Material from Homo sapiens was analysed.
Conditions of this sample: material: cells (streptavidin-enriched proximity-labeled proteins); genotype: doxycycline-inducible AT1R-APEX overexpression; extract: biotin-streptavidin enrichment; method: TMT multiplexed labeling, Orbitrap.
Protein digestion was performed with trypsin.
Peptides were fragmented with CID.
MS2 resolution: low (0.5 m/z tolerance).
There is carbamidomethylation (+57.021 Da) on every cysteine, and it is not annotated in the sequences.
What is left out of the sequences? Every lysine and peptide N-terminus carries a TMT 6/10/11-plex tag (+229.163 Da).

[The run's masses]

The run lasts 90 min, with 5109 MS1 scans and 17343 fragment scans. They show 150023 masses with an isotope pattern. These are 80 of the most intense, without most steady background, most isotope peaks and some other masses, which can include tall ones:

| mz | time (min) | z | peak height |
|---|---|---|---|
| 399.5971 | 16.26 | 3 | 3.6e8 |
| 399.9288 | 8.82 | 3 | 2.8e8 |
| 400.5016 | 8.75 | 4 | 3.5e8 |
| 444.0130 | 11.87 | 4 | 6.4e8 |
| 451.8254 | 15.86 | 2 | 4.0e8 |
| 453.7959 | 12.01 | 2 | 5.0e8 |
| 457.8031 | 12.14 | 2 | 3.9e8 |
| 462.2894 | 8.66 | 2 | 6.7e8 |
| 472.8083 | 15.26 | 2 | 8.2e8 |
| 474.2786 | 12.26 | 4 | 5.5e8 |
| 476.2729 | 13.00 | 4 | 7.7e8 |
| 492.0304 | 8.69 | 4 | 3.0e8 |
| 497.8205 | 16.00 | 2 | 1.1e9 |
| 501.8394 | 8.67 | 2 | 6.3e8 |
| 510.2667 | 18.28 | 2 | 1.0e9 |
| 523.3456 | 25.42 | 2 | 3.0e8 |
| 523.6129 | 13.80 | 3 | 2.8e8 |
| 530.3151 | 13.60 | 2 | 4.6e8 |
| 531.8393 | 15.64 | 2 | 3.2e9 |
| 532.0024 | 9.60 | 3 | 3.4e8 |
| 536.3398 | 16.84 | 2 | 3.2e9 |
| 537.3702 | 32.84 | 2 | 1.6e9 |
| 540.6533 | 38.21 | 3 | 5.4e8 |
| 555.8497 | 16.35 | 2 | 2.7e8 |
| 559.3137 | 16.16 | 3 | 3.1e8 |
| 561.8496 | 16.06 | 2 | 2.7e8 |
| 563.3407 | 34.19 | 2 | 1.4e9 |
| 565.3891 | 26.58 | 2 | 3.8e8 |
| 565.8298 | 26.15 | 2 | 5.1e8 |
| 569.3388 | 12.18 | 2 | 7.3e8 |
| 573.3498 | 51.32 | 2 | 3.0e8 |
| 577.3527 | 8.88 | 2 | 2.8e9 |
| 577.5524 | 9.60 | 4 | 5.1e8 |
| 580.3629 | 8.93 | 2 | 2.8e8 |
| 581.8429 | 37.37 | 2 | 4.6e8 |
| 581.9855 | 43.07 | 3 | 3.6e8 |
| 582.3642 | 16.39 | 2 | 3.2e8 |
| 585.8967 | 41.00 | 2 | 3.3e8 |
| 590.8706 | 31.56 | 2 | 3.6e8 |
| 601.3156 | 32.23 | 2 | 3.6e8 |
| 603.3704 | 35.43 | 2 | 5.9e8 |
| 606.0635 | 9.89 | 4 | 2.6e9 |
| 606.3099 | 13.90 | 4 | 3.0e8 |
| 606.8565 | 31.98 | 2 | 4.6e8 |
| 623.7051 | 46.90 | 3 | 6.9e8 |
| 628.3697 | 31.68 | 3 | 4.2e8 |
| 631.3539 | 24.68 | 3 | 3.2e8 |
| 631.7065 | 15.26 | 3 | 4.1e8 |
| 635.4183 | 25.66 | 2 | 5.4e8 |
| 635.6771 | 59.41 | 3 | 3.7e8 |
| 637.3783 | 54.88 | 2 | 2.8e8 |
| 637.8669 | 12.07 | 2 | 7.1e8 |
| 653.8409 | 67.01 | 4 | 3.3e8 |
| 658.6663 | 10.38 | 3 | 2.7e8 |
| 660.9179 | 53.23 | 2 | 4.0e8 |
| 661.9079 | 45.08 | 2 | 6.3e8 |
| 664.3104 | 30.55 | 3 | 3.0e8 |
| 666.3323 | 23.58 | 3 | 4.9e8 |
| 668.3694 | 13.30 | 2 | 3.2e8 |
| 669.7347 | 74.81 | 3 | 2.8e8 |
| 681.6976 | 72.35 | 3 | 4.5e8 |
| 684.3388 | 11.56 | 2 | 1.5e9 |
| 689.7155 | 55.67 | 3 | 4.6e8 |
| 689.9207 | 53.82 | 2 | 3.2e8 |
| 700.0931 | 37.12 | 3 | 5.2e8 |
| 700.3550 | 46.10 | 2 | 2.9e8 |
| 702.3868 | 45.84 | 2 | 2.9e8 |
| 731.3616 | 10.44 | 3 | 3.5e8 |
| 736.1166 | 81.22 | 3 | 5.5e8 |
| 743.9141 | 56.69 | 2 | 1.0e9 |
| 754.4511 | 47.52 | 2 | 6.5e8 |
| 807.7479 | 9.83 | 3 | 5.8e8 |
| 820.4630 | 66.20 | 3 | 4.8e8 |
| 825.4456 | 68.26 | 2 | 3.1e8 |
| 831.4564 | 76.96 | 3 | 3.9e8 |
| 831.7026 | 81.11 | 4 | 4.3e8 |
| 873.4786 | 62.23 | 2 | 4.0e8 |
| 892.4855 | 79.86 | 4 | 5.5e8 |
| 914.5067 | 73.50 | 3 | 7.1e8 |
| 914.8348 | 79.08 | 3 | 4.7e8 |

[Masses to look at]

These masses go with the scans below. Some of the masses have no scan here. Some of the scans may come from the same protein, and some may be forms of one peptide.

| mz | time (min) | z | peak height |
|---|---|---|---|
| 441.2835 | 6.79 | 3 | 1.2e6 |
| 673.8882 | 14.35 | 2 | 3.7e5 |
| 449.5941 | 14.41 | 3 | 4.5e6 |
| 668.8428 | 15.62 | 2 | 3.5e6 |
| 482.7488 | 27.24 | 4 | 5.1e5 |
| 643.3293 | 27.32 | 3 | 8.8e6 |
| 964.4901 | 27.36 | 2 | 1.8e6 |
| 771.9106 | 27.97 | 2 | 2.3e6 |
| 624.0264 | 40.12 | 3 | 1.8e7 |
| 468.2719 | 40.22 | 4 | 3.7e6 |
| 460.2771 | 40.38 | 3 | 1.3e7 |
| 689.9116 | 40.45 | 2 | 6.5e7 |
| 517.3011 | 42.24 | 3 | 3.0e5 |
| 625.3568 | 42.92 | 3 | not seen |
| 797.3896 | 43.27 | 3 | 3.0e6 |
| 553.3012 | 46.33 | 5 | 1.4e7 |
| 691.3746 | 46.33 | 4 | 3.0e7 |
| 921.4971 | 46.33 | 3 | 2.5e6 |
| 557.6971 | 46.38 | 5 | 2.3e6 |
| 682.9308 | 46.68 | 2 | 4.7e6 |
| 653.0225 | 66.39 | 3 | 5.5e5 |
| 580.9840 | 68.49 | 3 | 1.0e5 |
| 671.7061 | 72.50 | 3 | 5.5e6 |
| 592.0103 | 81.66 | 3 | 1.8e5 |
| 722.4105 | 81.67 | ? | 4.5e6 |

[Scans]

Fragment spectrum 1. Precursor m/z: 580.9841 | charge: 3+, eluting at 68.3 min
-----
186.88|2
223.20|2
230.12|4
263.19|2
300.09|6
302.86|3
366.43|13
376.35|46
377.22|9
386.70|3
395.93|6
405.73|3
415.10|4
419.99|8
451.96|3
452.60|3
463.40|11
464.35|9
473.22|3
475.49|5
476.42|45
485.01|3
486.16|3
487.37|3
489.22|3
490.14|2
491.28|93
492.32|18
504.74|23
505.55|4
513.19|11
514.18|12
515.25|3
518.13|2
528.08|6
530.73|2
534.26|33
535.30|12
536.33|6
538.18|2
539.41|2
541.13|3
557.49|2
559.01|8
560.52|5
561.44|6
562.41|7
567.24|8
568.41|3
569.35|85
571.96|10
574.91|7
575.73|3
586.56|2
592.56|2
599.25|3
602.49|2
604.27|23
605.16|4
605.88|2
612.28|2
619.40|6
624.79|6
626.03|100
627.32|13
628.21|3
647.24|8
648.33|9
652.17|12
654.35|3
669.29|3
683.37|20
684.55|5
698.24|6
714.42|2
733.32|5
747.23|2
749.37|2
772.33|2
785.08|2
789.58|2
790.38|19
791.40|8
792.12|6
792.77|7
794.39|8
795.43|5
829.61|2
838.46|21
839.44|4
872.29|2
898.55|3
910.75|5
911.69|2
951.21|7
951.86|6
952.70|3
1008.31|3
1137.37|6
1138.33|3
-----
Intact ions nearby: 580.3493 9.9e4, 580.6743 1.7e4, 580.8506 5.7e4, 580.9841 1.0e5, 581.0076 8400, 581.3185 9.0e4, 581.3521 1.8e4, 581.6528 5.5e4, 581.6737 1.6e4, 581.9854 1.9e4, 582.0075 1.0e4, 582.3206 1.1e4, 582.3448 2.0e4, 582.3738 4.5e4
Annotated peaks: 376.35 y1, 491.28 y2, 604.27 y3, 733.32 y4, 790.38 y5, 652.17 b4, 838.46 b5, 476.42 b6++, 504.74 b7++, 569.35 b8++, 626.03 b9++, 571.96 y8-H2O++, 683.37 b10++ or y10++, 492.32 y2 M+1, 605.16 y3 M+1, 791.40 y5 M+1, 839.44 b5 M+1
Peptide: M(+15.99)FGAWLGELDK
Conf.: confident, 99%
Source protein: Ras-associated and pleckstrin homology domains-containing protein 1 (RAPH1, Q70E73)

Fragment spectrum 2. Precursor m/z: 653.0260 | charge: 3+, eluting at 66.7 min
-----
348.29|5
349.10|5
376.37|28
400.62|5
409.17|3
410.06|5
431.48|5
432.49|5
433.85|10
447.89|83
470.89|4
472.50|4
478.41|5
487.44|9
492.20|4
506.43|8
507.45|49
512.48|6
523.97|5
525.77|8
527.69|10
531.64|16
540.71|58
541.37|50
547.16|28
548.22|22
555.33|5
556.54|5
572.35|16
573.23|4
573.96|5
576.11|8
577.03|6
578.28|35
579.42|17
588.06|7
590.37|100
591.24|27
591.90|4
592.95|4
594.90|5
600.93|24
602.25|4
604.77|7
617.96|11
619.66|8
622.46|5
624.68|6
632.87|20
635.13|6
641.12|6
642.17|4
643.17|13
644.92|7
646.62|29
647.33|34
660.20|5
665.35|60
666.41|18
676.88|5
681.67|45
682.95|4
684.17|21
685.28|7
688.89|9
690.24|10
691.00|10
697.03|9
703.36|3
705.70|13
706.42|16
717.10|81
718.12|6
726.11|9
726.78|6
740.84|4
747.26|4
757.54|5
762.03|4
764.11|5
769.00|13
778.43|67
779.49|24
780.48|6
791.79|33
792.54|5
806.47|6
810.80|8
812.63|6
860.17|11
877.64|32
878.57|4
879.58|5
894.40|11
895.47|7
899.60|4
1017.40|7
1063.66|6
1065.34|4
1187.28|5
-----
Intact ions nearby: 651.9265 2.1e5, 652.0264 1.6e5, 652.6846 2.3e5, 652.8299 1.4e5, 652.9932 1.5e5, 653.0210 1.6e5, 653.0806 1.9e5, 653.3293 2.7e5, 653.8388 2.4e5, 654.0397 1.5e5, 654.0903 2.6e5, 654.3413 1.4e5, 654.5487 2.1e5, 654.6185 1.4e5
Annotated peaks: 376.37 y1, 507.45 y2, 578.28 y3, 665.35 y4, 778.43 y5, 877.64 y6, 1063.66 y7, 600.93 y8++, 705.70 y10++, 547.16 b3, 660.20 b4, 894.40 b6, 447.89 b6++, 540.71 b7++, 590.37 b8++, 690.24 b10++, 726.11 b11++, 791.79 b12++, 697.03 y10-H2O++, 717.10 b11-H2O++, 579.42 y3 M+1, 666.41 y4 M+1, 779.49 y5 M+1, 878.57 y6 M+1, 895.47 b6 M+1
Peptide: SDDLPHWVLSAMK
Conf.: confident, 99%
Source protein: DEP domain-containing protein 1A (DEPDC1, Q5TB30)

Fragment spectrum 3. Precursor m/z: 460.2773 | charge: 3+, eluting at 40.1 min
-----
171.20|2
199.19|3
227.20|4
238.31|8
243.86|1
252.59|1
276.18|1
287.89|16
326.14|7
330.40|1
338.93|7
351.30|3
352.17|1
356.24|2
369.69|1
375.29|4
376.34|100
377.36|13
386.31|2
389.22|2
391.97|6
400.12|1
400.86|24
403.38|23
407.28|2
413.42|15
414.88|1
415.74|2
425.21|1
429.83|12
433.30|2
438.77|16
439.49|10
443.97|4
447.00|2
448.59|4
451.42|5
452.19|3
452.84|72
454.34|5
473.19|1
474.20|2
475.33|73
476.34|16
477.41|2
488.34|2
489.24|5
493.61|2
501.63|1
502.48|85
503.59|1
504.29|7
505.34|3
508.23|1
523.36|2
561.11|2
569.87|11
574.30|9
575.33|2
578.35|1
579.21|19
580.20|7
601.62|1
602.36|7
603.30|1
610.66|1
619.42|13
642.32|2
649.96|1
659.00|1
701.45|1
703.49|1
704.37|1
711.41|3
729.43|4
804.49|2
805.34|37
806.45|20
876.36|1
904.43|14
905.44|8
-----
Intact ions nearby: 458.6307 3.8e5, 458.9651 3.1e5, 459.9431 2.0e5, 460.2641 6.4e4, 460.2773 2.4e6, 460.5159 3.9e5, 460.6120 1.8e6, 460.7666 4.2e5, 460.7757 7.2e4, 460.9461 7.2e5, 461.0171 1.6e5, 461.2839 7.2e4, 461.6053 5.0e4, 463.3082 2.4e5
Annotated peaks: 376.34 y1, 475.33 y2, 238.31 y2++, 574.30 y3, 287.89 y3++, 400.86 y5++, 579.21 b3, 338.93 b4++, 805.34 b5, 403.38 b5++, 904.43 b6, 452.84 b6++, 502.48 b7++, 454.34 p-H2O+++, 377.36 y1 M+1, 476.34 y2 M+1, 575.33 y3 M+1, 580.20 b3 M+1, 806.45 b5 M+1, 905.44 b6 M+1
Peptide: FMAPEVVK
Conf.: confident, 99%
Source protein: Peripheral plasma membrane protein CASK (CASK, O14936)

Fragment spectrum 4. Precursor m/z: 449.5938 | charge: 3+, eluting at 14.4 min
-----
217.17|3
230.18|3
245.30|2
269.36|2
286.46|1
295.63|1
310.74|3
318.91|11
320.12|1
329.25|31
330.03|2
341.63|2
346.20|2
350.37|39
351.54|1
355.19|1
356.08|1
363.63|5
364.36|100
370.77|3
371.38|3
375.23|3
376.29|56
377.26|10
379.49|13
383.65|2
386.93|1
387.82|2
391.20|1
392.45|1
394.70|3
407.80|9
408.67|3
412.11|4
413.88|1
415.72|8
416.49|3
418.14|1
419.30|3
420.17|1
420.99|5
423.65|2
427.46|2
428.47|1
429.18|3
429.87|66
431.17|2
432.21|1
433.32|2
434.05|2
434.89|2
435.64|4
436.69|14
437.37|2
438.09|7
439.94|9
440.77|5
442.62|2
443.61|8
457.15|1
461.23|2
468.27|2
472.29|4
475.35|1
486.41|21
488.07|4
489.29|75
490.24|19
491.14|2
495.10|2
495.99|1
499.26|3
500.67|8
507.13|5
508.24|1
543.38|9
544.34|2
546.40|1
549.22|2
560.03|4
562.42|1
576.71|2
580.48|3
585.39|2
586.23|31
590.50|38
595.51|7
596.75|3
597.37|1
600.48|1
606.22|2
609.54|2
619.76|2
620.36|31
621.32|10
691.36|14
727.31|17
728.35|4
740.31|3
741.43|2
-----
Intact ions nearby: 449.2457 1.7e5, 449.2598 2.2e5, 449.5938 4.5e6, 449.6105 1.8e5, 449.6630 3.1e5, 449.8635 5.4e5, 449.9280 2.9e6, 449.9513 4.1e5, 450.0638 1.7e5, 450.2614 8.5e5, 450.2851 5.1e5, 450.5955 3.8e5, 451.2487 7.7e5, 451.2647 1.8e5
Annotated peaks: 376.29 y1, 489.29 y2, 620.36 y3, 379.49 y4++, 727.31 b4, 364.36 b4++, 429.87 b5++, 486.41 b6++, 472.29 y2-NH3, 377.26 y1 M+1, 490.24 y2 M+1, 621.32 y3 M+1, 728.35 b4 M+1
Peptide: SICHMLK
Conf.: probable, 90%
Source protein: Peripheral plasma membrane protein CASK (CASK, O14936)

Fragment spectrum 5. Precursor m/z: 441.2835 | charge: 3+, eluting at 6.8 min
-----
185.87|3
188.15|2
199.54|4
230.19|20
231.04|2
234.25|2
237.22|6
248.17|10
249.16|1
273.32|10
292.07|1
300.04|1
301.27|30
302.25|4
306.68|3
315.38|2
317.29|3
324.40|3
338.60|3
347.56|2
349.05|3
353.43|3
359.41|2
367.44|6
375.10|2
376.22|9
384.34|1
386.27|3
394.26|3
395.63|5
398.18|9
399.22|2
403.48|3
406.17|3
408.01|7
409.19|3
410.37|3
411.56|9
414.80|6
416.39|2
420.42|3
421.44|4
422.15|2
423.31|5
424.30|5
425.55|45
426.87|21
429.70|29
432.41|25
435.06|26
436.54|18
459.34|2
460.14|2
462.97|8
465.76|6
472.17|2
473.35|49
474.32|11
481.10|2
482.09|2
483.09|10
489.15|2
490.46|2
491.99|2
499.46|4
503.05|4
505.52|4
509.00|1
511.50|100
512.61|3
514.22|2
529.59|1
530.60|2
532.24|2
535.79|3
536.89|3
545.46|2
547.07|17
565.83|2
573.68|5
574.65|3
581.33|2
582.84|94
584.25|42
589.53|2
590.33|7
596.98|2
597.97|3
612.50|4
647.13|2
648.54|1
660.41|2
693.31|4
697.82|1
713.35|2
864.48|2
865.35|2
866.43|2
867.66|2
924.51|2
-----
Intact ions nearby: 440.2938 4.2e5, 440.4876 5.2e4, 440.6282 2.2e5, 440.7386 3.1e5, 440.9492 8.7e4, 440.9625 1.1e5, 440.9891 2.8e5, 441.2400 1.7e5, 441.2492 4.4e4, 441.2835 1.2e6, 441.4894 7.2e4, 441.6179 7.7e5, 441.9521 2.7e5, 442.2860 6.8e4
Annotated peaks: 376.22 y1, 473.35 y2, 462.97 y6++, 511.50 y7++, 301.27 b1, 398.18 b2, 248.17 b3++, 693.31 b5, 425.55 b6++, 273.32 a1, 399.22 b2 M+1, 474.32 y2 M+1
Peptide: APPPTRPK
Conf.: probable, 90%
Source protein: Ras-associated and pleckstrin homology domains-containing protein 1 (RAPH1, Q70E73)

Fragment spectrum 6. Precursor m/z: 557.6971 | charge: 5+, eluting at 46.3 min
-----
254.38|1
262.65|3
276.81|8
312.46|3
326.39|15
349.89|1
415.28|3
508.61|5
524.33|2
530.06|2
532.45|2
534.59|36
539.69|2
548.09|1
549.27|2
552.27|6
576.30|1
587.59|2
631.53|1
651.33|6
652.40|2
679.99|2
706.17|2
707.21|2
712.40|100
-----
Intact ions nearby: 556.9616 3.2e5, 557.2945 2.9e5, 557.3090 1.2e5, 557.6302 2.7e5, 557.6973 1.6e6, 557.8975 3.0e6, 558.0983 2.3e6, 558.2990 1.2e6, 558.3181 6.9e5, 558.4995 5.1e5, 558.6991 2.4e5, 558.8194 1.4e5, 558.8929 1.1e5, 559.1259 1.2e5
Annotated peaks: 679.99 y18+++, 712.40 y19+++, 415.28 b2, 552.27 b3, 276.81 b3++, 651.33 b4, 326.39 b4++, 652.40 b4 M+1
Peptide: GQHVPGSPFQFTVGPLGEGGAHK, carrying a sodium ion in place of a proton (+21.982 Da) at an undetermined site
Conf.: possible, 40%
Source protein: Filamin-A (FLNA, P21333) (or a close relative), if the peptide is right

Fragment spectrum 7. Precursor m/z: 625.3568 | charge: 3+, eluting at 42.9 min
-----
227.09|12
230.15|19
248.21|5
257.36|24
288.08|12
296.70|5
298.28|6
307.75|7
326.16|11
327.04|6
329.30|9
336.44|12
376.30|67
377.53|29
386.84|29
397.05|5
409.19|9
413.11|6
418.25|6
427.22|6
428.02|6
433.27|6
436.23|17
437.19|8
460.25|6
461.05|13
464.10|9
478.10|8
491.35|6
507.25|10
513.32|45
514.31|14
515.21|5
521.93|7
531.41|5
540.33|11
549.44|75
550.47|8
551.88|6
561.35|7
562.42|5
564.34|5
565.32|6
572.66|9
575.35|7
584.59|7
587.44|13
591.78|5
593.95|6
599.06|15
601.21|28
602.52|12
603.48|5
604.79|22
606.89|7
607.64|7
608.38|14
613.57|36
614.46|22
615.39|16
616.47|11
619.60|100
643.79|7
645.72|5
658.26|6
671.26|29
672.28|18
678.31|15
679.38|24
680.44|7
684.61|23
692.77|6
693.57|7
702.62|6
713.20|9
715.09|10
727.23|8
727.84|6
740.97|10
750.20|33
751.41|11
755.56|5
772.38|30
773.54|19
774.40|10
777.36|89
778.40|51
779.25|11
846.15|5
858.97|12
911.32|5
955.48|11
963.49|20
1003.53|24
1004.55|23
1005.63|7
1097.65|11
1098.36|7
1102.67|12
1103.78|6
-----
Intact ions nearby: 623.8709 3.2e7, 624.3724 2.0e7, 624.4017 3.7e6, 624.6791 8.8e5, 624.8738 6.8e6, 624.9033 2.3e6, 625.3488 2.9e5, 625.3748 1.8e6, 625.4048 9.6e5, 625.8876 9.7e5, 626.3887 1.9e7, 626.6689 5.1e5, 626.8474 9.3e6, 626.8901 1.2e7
Annotated peaks: 376.30 y1, 513.32 y2, 257.36 y2++, 671.26 y4, 336.44 y4++, 772.38 y5, 386.84 y5++, 436.23 y6++, 1097.65 y8, 549.44 y8++, 599.06 y9++, 329.30 b1, 678.31 b3, 777.36 b4, 1003.53 b6, 1102.67 b7, 551.88 b7++, 602.52 b8++, 750.20 b11++, 740.97 b11-H2O++, 619.60 p-H2O+++, 514.31 y2 M+1, 778.40 b4 M+1, 1103.78 b7 M+1
Peptide: VWYVPEVTGTHK
Conf.: confident, 99%
Source protein: Filamin-A (FLNA, P21333)

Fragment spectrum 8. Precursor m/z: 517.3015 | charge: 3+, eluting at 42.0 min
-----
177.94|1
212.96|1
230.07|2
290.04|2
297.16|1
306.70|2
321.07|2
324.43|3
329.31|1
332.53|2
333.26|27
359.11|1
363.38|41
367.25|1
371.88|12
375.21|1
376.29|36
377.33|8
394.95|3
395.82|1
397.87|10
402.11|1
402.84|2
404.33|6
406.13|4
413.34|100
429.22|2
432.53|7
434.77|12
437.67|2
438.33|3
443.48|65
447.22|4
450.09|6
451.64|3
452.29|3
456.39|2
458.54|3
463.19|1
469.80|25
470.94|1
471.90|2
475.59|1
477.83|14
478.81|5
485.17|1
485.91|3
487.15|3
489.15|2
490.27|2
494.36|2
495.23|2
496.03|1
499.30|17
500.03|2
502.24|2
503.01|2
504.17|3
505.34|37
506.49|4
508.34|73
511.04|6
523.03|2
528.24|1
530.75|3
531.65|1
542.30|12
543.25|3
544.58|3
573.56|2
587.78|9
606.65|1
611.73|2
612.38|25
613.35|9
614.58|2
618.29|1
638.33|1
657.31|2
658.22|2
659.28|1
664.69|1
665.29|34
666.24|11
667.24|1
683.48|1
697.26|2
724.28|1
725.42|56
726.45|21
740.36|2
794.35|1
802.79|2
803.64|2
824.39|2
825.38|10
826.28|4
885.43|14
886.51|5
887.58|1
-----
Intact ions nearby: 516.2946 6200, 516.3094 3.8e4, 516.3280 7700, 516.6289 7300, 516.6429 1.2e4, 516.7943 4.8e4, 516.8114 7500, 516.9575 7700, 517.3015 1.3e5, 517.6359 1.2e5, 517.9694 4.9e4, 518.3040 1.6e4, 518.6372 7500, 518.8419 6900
Annotated peaks: 376.29 y1, 505.34 y2, 665.29 y3, 333.26 y3++, 825.38 y4, 413.34 y4++, 469.80 y5++, 499.30 b3, 612.38 b4, 725.42 b5, 363.38 b5++, 885.43 b6, 443.48 b6++, 587.78 b8++, 434.77 b6-H2O++ or b6-NH3++, 377.33 y1 M+1, 506.49 y2 M+1, 613.35 b4 M+1, 666.24 y3 M+1, 726.45 b5 M+1, 826.28 y4 M+1, 886.51 b6 M+1
Peptide: VVALICCEK
Conf.: confident, 99%
Source protein: Endoribonuclease Dicer (DICER1, Q9UPY3)

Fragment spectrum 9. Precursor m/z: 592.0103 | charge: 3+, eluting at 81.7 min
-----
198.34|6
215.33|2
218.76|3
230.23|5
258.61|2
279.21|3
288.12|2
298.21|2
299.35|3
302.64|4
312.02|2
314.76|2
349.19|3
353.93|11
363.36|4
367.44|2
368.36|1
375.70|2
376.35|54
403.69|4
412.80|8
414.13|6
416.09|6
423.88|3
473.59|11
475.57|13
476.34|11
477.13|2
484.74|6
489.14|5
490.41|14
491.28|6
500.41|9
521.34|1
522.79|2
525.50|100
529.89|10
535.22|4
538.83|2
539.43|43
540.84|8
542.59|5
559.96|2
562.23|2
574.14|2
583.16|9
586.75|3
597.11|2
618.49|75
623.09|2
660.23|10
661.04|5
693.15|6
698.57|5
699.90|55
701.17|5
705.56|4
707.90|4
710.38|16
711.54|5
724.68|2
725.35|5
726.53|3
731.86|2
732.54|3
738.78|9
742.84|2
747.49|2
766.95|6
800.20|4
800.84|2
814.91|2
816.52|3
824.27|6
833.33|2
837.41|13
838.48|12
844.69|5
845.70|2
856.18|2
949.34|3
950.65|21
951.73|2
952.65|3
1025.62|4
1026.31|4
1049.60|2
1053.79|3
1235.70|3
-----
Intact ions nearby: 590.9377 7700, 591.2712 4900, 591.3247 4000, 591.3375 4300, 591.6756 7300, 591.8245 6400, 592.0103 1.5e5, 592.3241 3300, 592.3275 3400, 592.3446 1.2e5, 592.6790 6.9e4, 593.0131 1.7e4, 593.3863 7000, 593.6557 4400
Annotated peaks: 376.35 y1, 539.43 y2, 412.80 y5++, 837.41 b5, 950.65 b6, 1049.60 b7, 525.50 b7++, 1235.70 b9, 618.49 b9++, 699.90 b10++, 951.73 b6 M+1
Peptide: VFDVFLVEGYK
Conf.: confident, 99%
Source protein: TBC1 domain family member 24 (TBC1D24, Q9ULP9)

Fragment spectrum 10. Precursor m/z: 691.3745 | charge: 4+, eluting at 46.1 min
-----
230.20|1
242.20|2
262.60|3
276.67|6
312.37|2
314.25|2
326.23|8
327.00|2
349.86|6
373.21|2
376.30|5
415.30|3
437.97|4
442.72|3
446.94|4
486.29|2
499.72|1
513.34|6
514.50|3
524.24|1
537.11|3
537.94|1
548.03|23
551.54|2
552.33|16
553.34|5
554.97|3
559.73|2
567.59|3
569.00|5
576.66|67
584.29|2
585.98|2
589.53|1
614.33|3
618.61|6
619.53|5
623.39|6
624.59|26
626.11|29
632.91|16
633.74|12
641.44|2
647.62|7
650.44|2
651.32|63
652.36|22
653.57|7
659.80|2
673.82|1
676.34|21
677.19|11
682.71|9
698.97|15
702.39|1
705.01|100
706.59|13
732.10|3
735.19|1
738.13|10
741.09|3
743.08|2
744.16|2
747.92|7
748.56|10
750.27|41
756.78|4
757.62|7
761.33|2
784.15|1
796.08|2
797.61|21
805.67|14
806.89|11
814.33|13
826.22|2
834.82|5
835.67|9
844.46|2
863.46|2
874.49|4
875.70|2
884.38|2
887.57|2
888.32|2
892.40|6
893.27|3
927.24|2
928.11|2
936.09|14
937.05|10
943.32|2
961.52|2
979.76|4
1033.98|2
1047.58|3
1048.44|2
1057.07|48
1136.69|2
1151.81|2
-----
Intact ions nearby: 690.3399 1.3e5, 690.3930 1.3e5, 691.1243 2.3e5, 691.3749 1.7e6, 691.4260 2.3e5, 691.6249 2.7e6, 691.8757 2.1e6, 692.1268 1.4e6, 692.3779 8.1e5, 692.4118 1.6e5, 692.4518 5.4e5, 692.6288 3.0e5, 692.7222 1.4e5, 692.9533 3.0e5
Annotated peaks: 376.30 y1, 513.34 y2, 641.44 y4, 548.03 y9++, 576.66 y10++, 626.11 y11++, 676.34 y12++, 750.27 y13++, 814.33 y14++, 887.57 y15++, 936.09 y16++, 705.01 y19+++, 738.13 y20+++, 415.30 b2, 552.33 b3, 651.32 b4, 326.23 b4++, 748.56 b5, 892.40 b7, 632.91 b10++, 706.59 b11++, 797.61 b13-H2O++, 624.59 y16+++ or y4-NH3, 805.67 b6 or y14-NH3++, 514.50 y2 M+1, 553.34 b3 M+1, 652.36 b4 M+1, 893.27 b7 M+1
Peptide: GQHVPGSPFQFTVGPLGEGGAHK
Conf.: confident, 99%
Source protein: Filamin-A (FLNA, P21333) (or a close relative)

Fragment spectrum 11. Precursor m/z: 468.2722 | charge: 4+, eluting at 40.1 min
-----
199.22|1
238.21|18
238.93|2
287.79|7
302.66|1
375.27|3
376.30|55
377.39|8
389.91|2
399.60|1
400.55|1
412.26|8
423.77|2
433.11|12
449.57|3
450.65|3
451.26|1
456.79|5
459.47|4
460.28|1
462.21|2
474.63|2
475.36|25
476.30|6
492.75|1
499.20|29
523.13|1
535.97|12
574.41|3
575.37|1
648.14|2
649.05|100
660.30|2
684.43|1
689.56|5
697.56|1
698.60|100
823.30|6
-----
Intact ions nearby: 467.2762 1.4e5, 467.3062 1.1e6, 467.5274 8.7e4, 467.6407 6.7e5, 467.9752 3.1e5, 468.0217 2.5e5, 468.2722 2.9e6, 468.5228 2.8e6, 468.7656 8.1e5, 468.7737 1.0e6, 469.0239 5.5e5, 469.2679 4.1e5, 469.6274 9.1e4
Relative to scan 3, this peptide measures about 491.25 Da heavier. Shared peaks include scan 3's y1, y2, y2++, y3 and y3++. Shifted by that mass, divided by the ion's charge: scan 3's b5++ to 649.05 (b10++ here), b6++ to 698.60 (b11++ here).
Annotated peaks: 376.30 y1, 475.36 y2, 238.21 y2++, 574.41 y3, 287.79 y3++, 535.97 b8++, 649.05 b10++, 698.60 b11++, 689.56 b11-H2O++, 459.47 a3, 377.39 y1 M+1, 476.30 y2 M+1, 575.37 y3 M+1
Peptide: VGTPHFMAPEVVK
Conf.: confident, 98%
Source protein: Peripheral plasma membrane protein CASK (CASK, O14936)

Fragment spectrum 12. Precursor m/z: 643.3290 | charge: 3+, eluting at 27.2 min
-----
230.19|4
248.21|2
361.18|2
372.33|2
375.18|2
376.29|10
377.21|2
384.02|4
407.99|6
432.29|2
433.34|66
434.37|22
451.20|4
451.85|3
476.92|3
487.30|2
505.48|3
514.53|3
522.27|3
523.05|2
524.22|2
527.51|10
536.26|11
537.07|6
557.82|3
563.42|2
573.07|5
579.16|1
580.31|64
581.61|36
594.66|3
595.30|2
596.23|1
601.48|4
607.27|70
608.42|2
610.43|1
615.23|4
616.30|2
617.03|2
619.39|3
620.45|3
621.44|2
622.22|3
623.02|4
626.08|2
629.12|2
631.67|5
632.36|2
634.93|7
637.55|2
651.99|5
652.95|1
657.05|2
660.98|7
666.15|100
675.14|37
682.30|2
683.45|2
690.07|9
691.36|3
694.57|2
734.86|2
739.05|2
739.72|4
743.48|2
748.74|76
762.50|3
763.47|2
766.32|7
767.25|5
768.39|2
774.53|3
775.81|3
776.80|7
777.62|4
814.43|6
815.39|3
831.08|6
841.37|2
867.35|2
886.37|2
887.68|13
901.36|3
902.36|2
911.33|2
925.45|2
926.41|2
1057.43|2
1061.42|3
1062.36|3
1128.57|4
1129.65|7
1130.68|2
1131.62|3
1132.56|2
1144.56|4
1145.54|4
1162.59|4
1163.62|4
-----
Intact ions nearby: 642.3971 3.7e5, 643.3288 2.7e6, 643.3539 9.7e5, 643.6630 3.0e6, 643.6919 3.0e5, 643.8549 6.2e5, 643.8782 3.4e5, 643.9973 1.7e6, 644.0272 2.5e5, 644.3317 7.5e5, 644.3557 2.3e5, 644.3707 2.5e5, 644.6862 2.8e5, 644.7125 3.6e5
Annotated peaks: 376.29 y1, 433.34 y2, 580.31 y3, 557.82 y7++, 743.48 b4, 814.43 b5, 901.36 b6, 451.20 b6++, 1061.42 b7, 1162.59 b8, 581.61 b8++, 675.14 b9++, 748.74 b10++, 1144.56 b8-H2O, 666.15 b9-H2O++, 377.21 y1 M+1, 434.37 y2 M+1, 815.39 b5 M+1, 902.36 b6 M+1
Peptide: QEQQASCTWFGK
Conf.: confident, 99%
Source protein: Peripheral plasma membrane protein CASK (CASK, O14936)

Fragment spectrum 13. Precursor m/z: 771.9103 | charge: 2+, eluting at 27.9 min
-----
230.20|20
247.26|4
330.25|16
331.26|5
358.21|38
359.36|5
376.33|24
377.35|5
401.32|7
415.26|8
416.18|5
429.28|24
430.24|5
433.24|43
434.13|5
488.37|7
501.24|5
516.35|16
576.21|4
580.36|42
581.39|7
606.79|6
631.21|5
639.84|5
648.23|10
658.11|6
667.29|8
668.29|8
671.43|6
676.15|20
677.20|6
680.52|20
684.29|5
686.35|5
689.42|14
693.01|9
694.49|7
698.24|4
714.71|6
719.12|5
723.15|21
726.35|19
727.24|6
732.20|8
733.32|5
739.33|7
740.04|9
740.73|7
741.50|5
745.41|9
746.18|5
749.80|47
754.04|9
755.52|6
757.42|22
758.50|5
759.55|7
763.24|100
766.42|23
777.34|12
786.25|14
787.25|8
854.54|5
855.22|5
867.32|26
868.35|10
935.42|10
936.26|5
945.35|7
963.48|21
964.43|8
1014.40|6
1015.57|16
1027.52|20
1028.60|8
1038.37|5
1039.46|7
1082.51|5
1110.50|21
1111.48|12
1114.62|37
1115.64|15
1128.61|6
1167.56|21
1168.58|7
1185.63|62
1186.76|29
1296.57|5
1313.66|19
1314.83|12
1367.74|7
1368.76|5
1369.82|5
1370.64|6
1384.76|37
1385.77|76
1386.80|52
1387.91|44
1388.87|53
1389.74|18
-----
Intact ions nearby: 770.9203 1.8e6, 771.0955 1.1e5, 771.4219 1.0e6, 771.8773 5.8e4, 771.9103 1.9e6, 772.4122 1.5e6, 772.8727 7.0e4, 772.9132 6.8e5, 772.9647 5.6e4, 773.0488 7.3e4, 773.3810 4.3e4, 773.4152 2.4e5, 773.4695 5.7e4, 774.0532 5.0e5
Compared with scan 12, this peptide measures about 385.16 Da lighter. The peaks in common include that scan's y1, y2 and y3. Moved by the same mass: that scan's b4 to 358.21 (b1 here), b5 to 429.28 (b2 here), b6 to 516.35 (b3 here), b8 to 777.34 (b5 here).
Annotated peaks: 376.33 y1, 433.24 y2, 580.36 y3, 766.42 y4, 1027.52 y6, 1114.62 y7, 1185.63 y8, 358.21 b1, 429.28 b2, 516.35 b3, 777.34 b5, 963.48 b6, 1110.50 b7, 1167.56 b8, 415.26 y2-H2O, 945.35 b6-H2O, 330.25 a1, 401.32 a2, 488.37 a3, 935.42 a6, 1082.51 a7, 763.24 p-H2O++, 359.36 b1 M+1, 377.35 y1 M+1, 430.24 b2 M+1, 434.13 y2 M+1, 581.39 y3 M+1, 964.43 b6 M+1, 1028.60 y6 M+1, 1111.48 b7 M+1, 1115.64 y7 M+1, 1186.76 y8 M+1
Peptide: QASCTWFGK
Conf.: confident, 99%
Source protein: Peripheral plasma membrane protein CASK (CASK, O14936)

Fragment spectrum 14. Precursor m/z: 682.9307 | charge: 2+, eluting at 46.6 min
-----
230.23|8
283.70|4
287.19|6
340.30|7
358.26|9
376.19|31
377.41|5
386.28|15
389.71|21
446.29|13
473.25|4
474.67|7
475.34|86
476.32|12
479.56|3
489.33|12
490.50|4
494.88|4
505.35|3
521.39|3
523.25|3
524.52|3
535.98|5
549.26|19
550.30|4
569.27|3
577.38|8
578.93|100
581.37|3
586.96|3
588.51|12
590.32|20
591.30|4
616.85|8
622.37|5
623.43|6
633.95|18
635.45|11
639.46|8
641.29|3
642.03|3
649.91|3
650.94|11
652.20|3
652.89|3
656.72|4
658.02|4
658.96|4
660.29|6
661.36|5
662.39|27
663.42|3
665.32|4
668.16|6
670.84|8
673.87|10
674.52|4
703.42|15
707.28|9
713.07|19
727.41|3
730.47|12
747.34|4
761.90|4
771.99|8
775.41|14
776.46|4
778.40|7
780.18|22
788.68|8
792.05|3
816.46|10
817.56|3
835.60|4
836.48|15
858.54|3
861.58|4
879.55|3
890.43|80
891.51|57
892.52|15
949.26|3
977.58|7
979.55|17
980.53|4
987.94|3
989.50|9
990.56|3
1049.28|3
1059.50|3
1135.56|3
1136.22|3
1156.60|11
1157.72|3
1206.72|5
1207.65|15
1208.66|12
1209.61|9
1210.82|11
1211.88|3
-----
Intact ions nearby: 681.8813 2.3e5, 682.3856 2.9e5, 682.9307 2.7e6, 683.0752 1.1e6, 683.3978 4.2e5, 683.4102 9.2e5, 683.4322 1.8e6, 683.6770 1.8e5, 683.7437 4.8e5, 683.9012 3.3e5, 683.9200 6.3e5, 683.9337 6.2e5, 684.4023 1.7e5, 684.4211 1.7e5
Annotated peaks: 376.19 y1, 475.34 y2, 590.32 y3, 703.42 y4, 816.46 y5, 979.55 y6, 287.19 b1, 386.28 b2, 549.26 b3, 662.39 b4, 775.41 b5, 890.43 b6, 989.50 b7, 358.26 a2 or y1-H2O, 673.87 p-H2O++, 476.32 y2 M+1, 550.30 b3 M+1, 591.30 y3 M+1, 663.42 b4 M+1, 776.46 b5 M+1, 817.56 y5 M+1, 891.51 b6 M+1, 980.53 y6 M+1, 990.56 b7 M+1
Peptide: GVYLIDVK
Conf.: confident, 99%
Source protein: Filamin-A (FLNA, P21333)

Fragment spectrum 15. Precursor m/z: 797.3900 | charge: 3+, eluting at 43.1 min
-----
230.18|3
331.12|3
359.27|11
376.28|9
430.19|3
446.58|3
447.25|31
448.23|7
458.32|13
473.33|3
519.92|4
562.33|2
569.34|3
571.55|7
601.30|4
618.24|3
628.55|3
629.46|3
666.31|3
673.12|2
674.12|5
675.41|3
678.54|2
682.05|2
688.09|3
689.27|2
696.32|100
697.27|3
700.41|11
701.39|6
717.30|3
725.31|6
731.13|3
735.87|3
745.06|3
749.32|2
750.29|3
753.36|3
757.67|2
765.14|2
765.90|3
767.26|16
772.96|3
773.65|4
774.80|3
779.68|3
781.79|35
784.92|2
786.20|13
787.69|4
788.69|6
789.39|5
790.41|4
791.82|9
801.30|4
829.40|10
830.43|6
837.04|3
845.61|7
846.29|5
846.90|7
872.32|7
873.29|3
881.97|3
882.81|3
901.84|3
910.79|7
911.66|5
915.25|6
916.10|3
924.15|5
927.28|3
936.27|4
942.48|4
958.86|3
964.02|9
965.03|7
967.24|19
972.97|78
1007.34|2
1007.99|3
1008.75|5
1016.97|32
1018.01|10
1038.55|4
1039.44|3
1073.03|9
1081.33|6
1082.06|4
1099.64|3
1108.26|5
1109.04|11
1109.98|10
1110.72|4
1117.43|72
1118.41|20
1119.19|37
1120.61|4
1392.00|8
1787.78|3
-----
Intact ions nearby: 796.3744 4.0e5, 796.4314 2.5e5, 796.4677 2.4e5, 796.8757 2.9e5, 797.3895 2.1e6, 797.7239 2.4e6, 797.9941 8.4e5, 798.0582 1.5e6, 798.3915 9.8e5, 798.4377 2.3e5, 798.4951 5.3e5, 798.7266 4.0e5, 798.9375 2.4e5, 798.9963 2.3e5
Annotated peaks: nothing assigned
Peptide: no reliable match

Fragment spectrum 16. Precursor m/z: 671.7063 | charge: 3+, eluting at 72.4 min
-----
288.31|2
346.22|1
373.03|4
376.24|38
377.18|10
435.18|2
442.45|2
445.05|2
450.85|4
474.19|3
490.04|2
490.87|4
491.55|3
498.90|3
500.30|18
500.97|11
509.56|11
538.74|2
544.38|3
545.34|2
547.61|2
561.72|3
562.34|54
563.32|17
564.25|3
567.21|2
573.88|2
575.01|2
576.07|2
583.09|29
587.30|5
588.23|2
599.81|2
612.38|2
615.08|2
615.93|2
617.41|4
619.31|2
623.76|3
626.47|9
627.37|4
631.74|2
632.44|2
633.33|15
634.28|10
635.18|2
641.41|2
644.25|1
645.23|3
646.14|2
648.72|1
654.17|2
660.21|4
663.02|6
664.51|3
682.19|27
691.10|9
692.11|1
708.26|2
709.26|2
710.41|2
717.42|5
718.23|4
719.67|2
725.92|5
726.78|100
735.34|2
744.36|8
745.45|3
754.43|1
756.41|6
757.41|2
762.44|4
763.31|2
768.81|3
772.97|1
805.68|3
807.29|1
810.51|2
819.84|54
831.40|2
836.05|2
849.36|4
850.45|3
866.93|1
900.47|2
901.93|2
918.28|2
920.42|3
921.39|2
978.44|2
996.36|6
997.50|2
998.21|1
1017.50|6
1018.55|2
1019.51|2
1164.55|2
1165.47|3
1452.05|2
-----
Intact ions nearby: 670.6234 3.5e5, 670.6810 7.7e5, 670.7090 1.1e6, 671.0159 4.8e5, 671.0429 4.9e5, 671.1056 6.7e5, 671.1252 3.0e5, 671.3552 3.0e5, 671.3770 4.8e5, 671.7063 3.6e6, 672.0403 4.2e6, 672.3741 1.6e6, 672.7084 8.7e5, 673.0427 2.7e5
Annotated peaks: 376.24 y1, 562.34 y2, 633.33 y3, 762.44 y4, 849.36 y5, 445.05 b2, 645.23 b4, 744.36 b5, 1017.50 b8, 509.56 b8++, 691.10 b11++, 726.78 b12++, 819.84 b13++, 544.38 y2-H2O, 900.47 b7-H2O, 500.30 b8-H2O++, 717.42 b12-H2O++, 583.09 b9++ or y8-H2O++, 626.47 b10++ or y9-H2O++, 682.19 b11-H2O++ or b11-NH3++, 377.18 y1 M+1, 563.32 y2 M+1, 745.45 b5 M+1, 1018.55 b8 M+1
Peptide: SQSIVSSVFSEAWK
Conf.: confident, 99%
Source protein: Ras-associated and pleckstrin homology domains-containing protein 1 (RAPH1, Q70E73)

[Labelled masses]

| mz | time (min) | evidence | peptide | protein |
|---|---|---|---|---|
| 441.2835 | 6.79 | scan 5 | APPPTRPK | RAPH1 |
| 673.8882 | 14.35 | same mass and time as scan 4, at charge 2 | SICHMLK | CASK |
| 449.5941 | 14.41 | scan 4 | SICHMLK | CASK |
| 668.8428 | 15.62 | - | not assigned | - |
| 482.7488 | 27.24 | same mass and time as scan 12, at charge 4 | QEQQASCTWFGK | CASK |
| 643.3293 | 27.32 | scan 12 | QEQQASCTWFGK | CASK |
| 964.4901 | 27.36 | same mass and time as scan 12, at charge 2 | QEQQASCTWFGK | CASK |
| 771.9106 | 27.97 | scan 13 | QASCTWFGK | CASK |
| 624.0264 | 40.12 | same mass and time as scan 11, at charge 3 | VGTPHFMAPEVVK | CASK |
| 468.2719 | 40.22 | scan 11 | VGTPHFMAPEVVK | CASK |
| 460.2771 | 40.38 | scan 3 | FMAPEVVK | CASK |
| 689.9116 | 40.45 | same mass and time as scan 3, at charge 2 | FMAPEVVK | CASK |
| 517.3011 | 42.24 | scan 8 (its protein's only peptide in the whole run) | VVALICCEK | DICER1 (rests on one peptide) |
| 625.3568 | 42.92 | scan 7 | VWYVPEVTGTHK | FLNA |
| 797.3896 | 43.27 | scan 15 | not assigned | - |
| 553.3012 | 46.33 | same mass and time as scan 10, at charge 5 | GQHVPGSPFQFTVGPLGEGGAHK | FLNA (or a close relative) |
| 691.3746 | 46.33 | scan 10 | GQHVPGSPFQFTVGPLGEGGAHK | FLNA (or a close relative) |
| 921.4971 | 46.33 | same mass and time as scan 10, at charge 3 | GQHVPGSPFQFTVGPLGEGGAHK | FLNA (or a close relative) |
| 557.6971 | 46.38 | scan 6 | GQHVPGSPFQFTVGPLGEGGAHK plus a sodium ion in place of a proton (+21.982 Da), site not determined (only a guess) | FLNA (or a close relative), if the peptide is right |
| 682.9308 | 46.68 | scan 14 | GVYLIDVK | FLNA |
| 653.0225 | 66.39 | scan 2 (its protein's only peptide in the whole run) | SDDLPHWVLSAMK | DEPDC1 (rests on one peptide) |
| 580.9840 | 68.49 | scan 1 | M(+15.99)FGAWLGELDK | RAPH1 |
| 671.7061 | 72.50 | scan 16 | SQSIVSSVFSEAWK | RAPH1 |
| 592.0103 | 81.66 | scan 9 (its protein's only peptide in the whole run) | VFDVFLVEGYK | TBC1D24 (rests on one peptide) |
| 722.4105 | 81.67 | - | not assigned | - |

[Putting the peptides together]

- Scans 1, 5 and 16: 3 peptides of Ras-associated and pleckstrin homology domains-containing protein 1 (RAPH1, Q70E73). These scans cover residues 27-37, 569-582 and 1119-1126 of its 1250 residues.
- Scans 3, 4, 11, 12 and 13: 5 peptides of Peripheral plasma membrane protein CASK (CASK, O14936). These scans cover residues 64-70, 180-192 and 692-703 of its 926 residues.
- Scans 7, 10 and 14: 3 peptides of Filamin-A (FLNA, P21333). These scans cover residues 344-355, 2218-2240 and 2398-2405 of its 2647 residues. 1 of the peptides could also come from a close relative. Scan 6 may belong here too.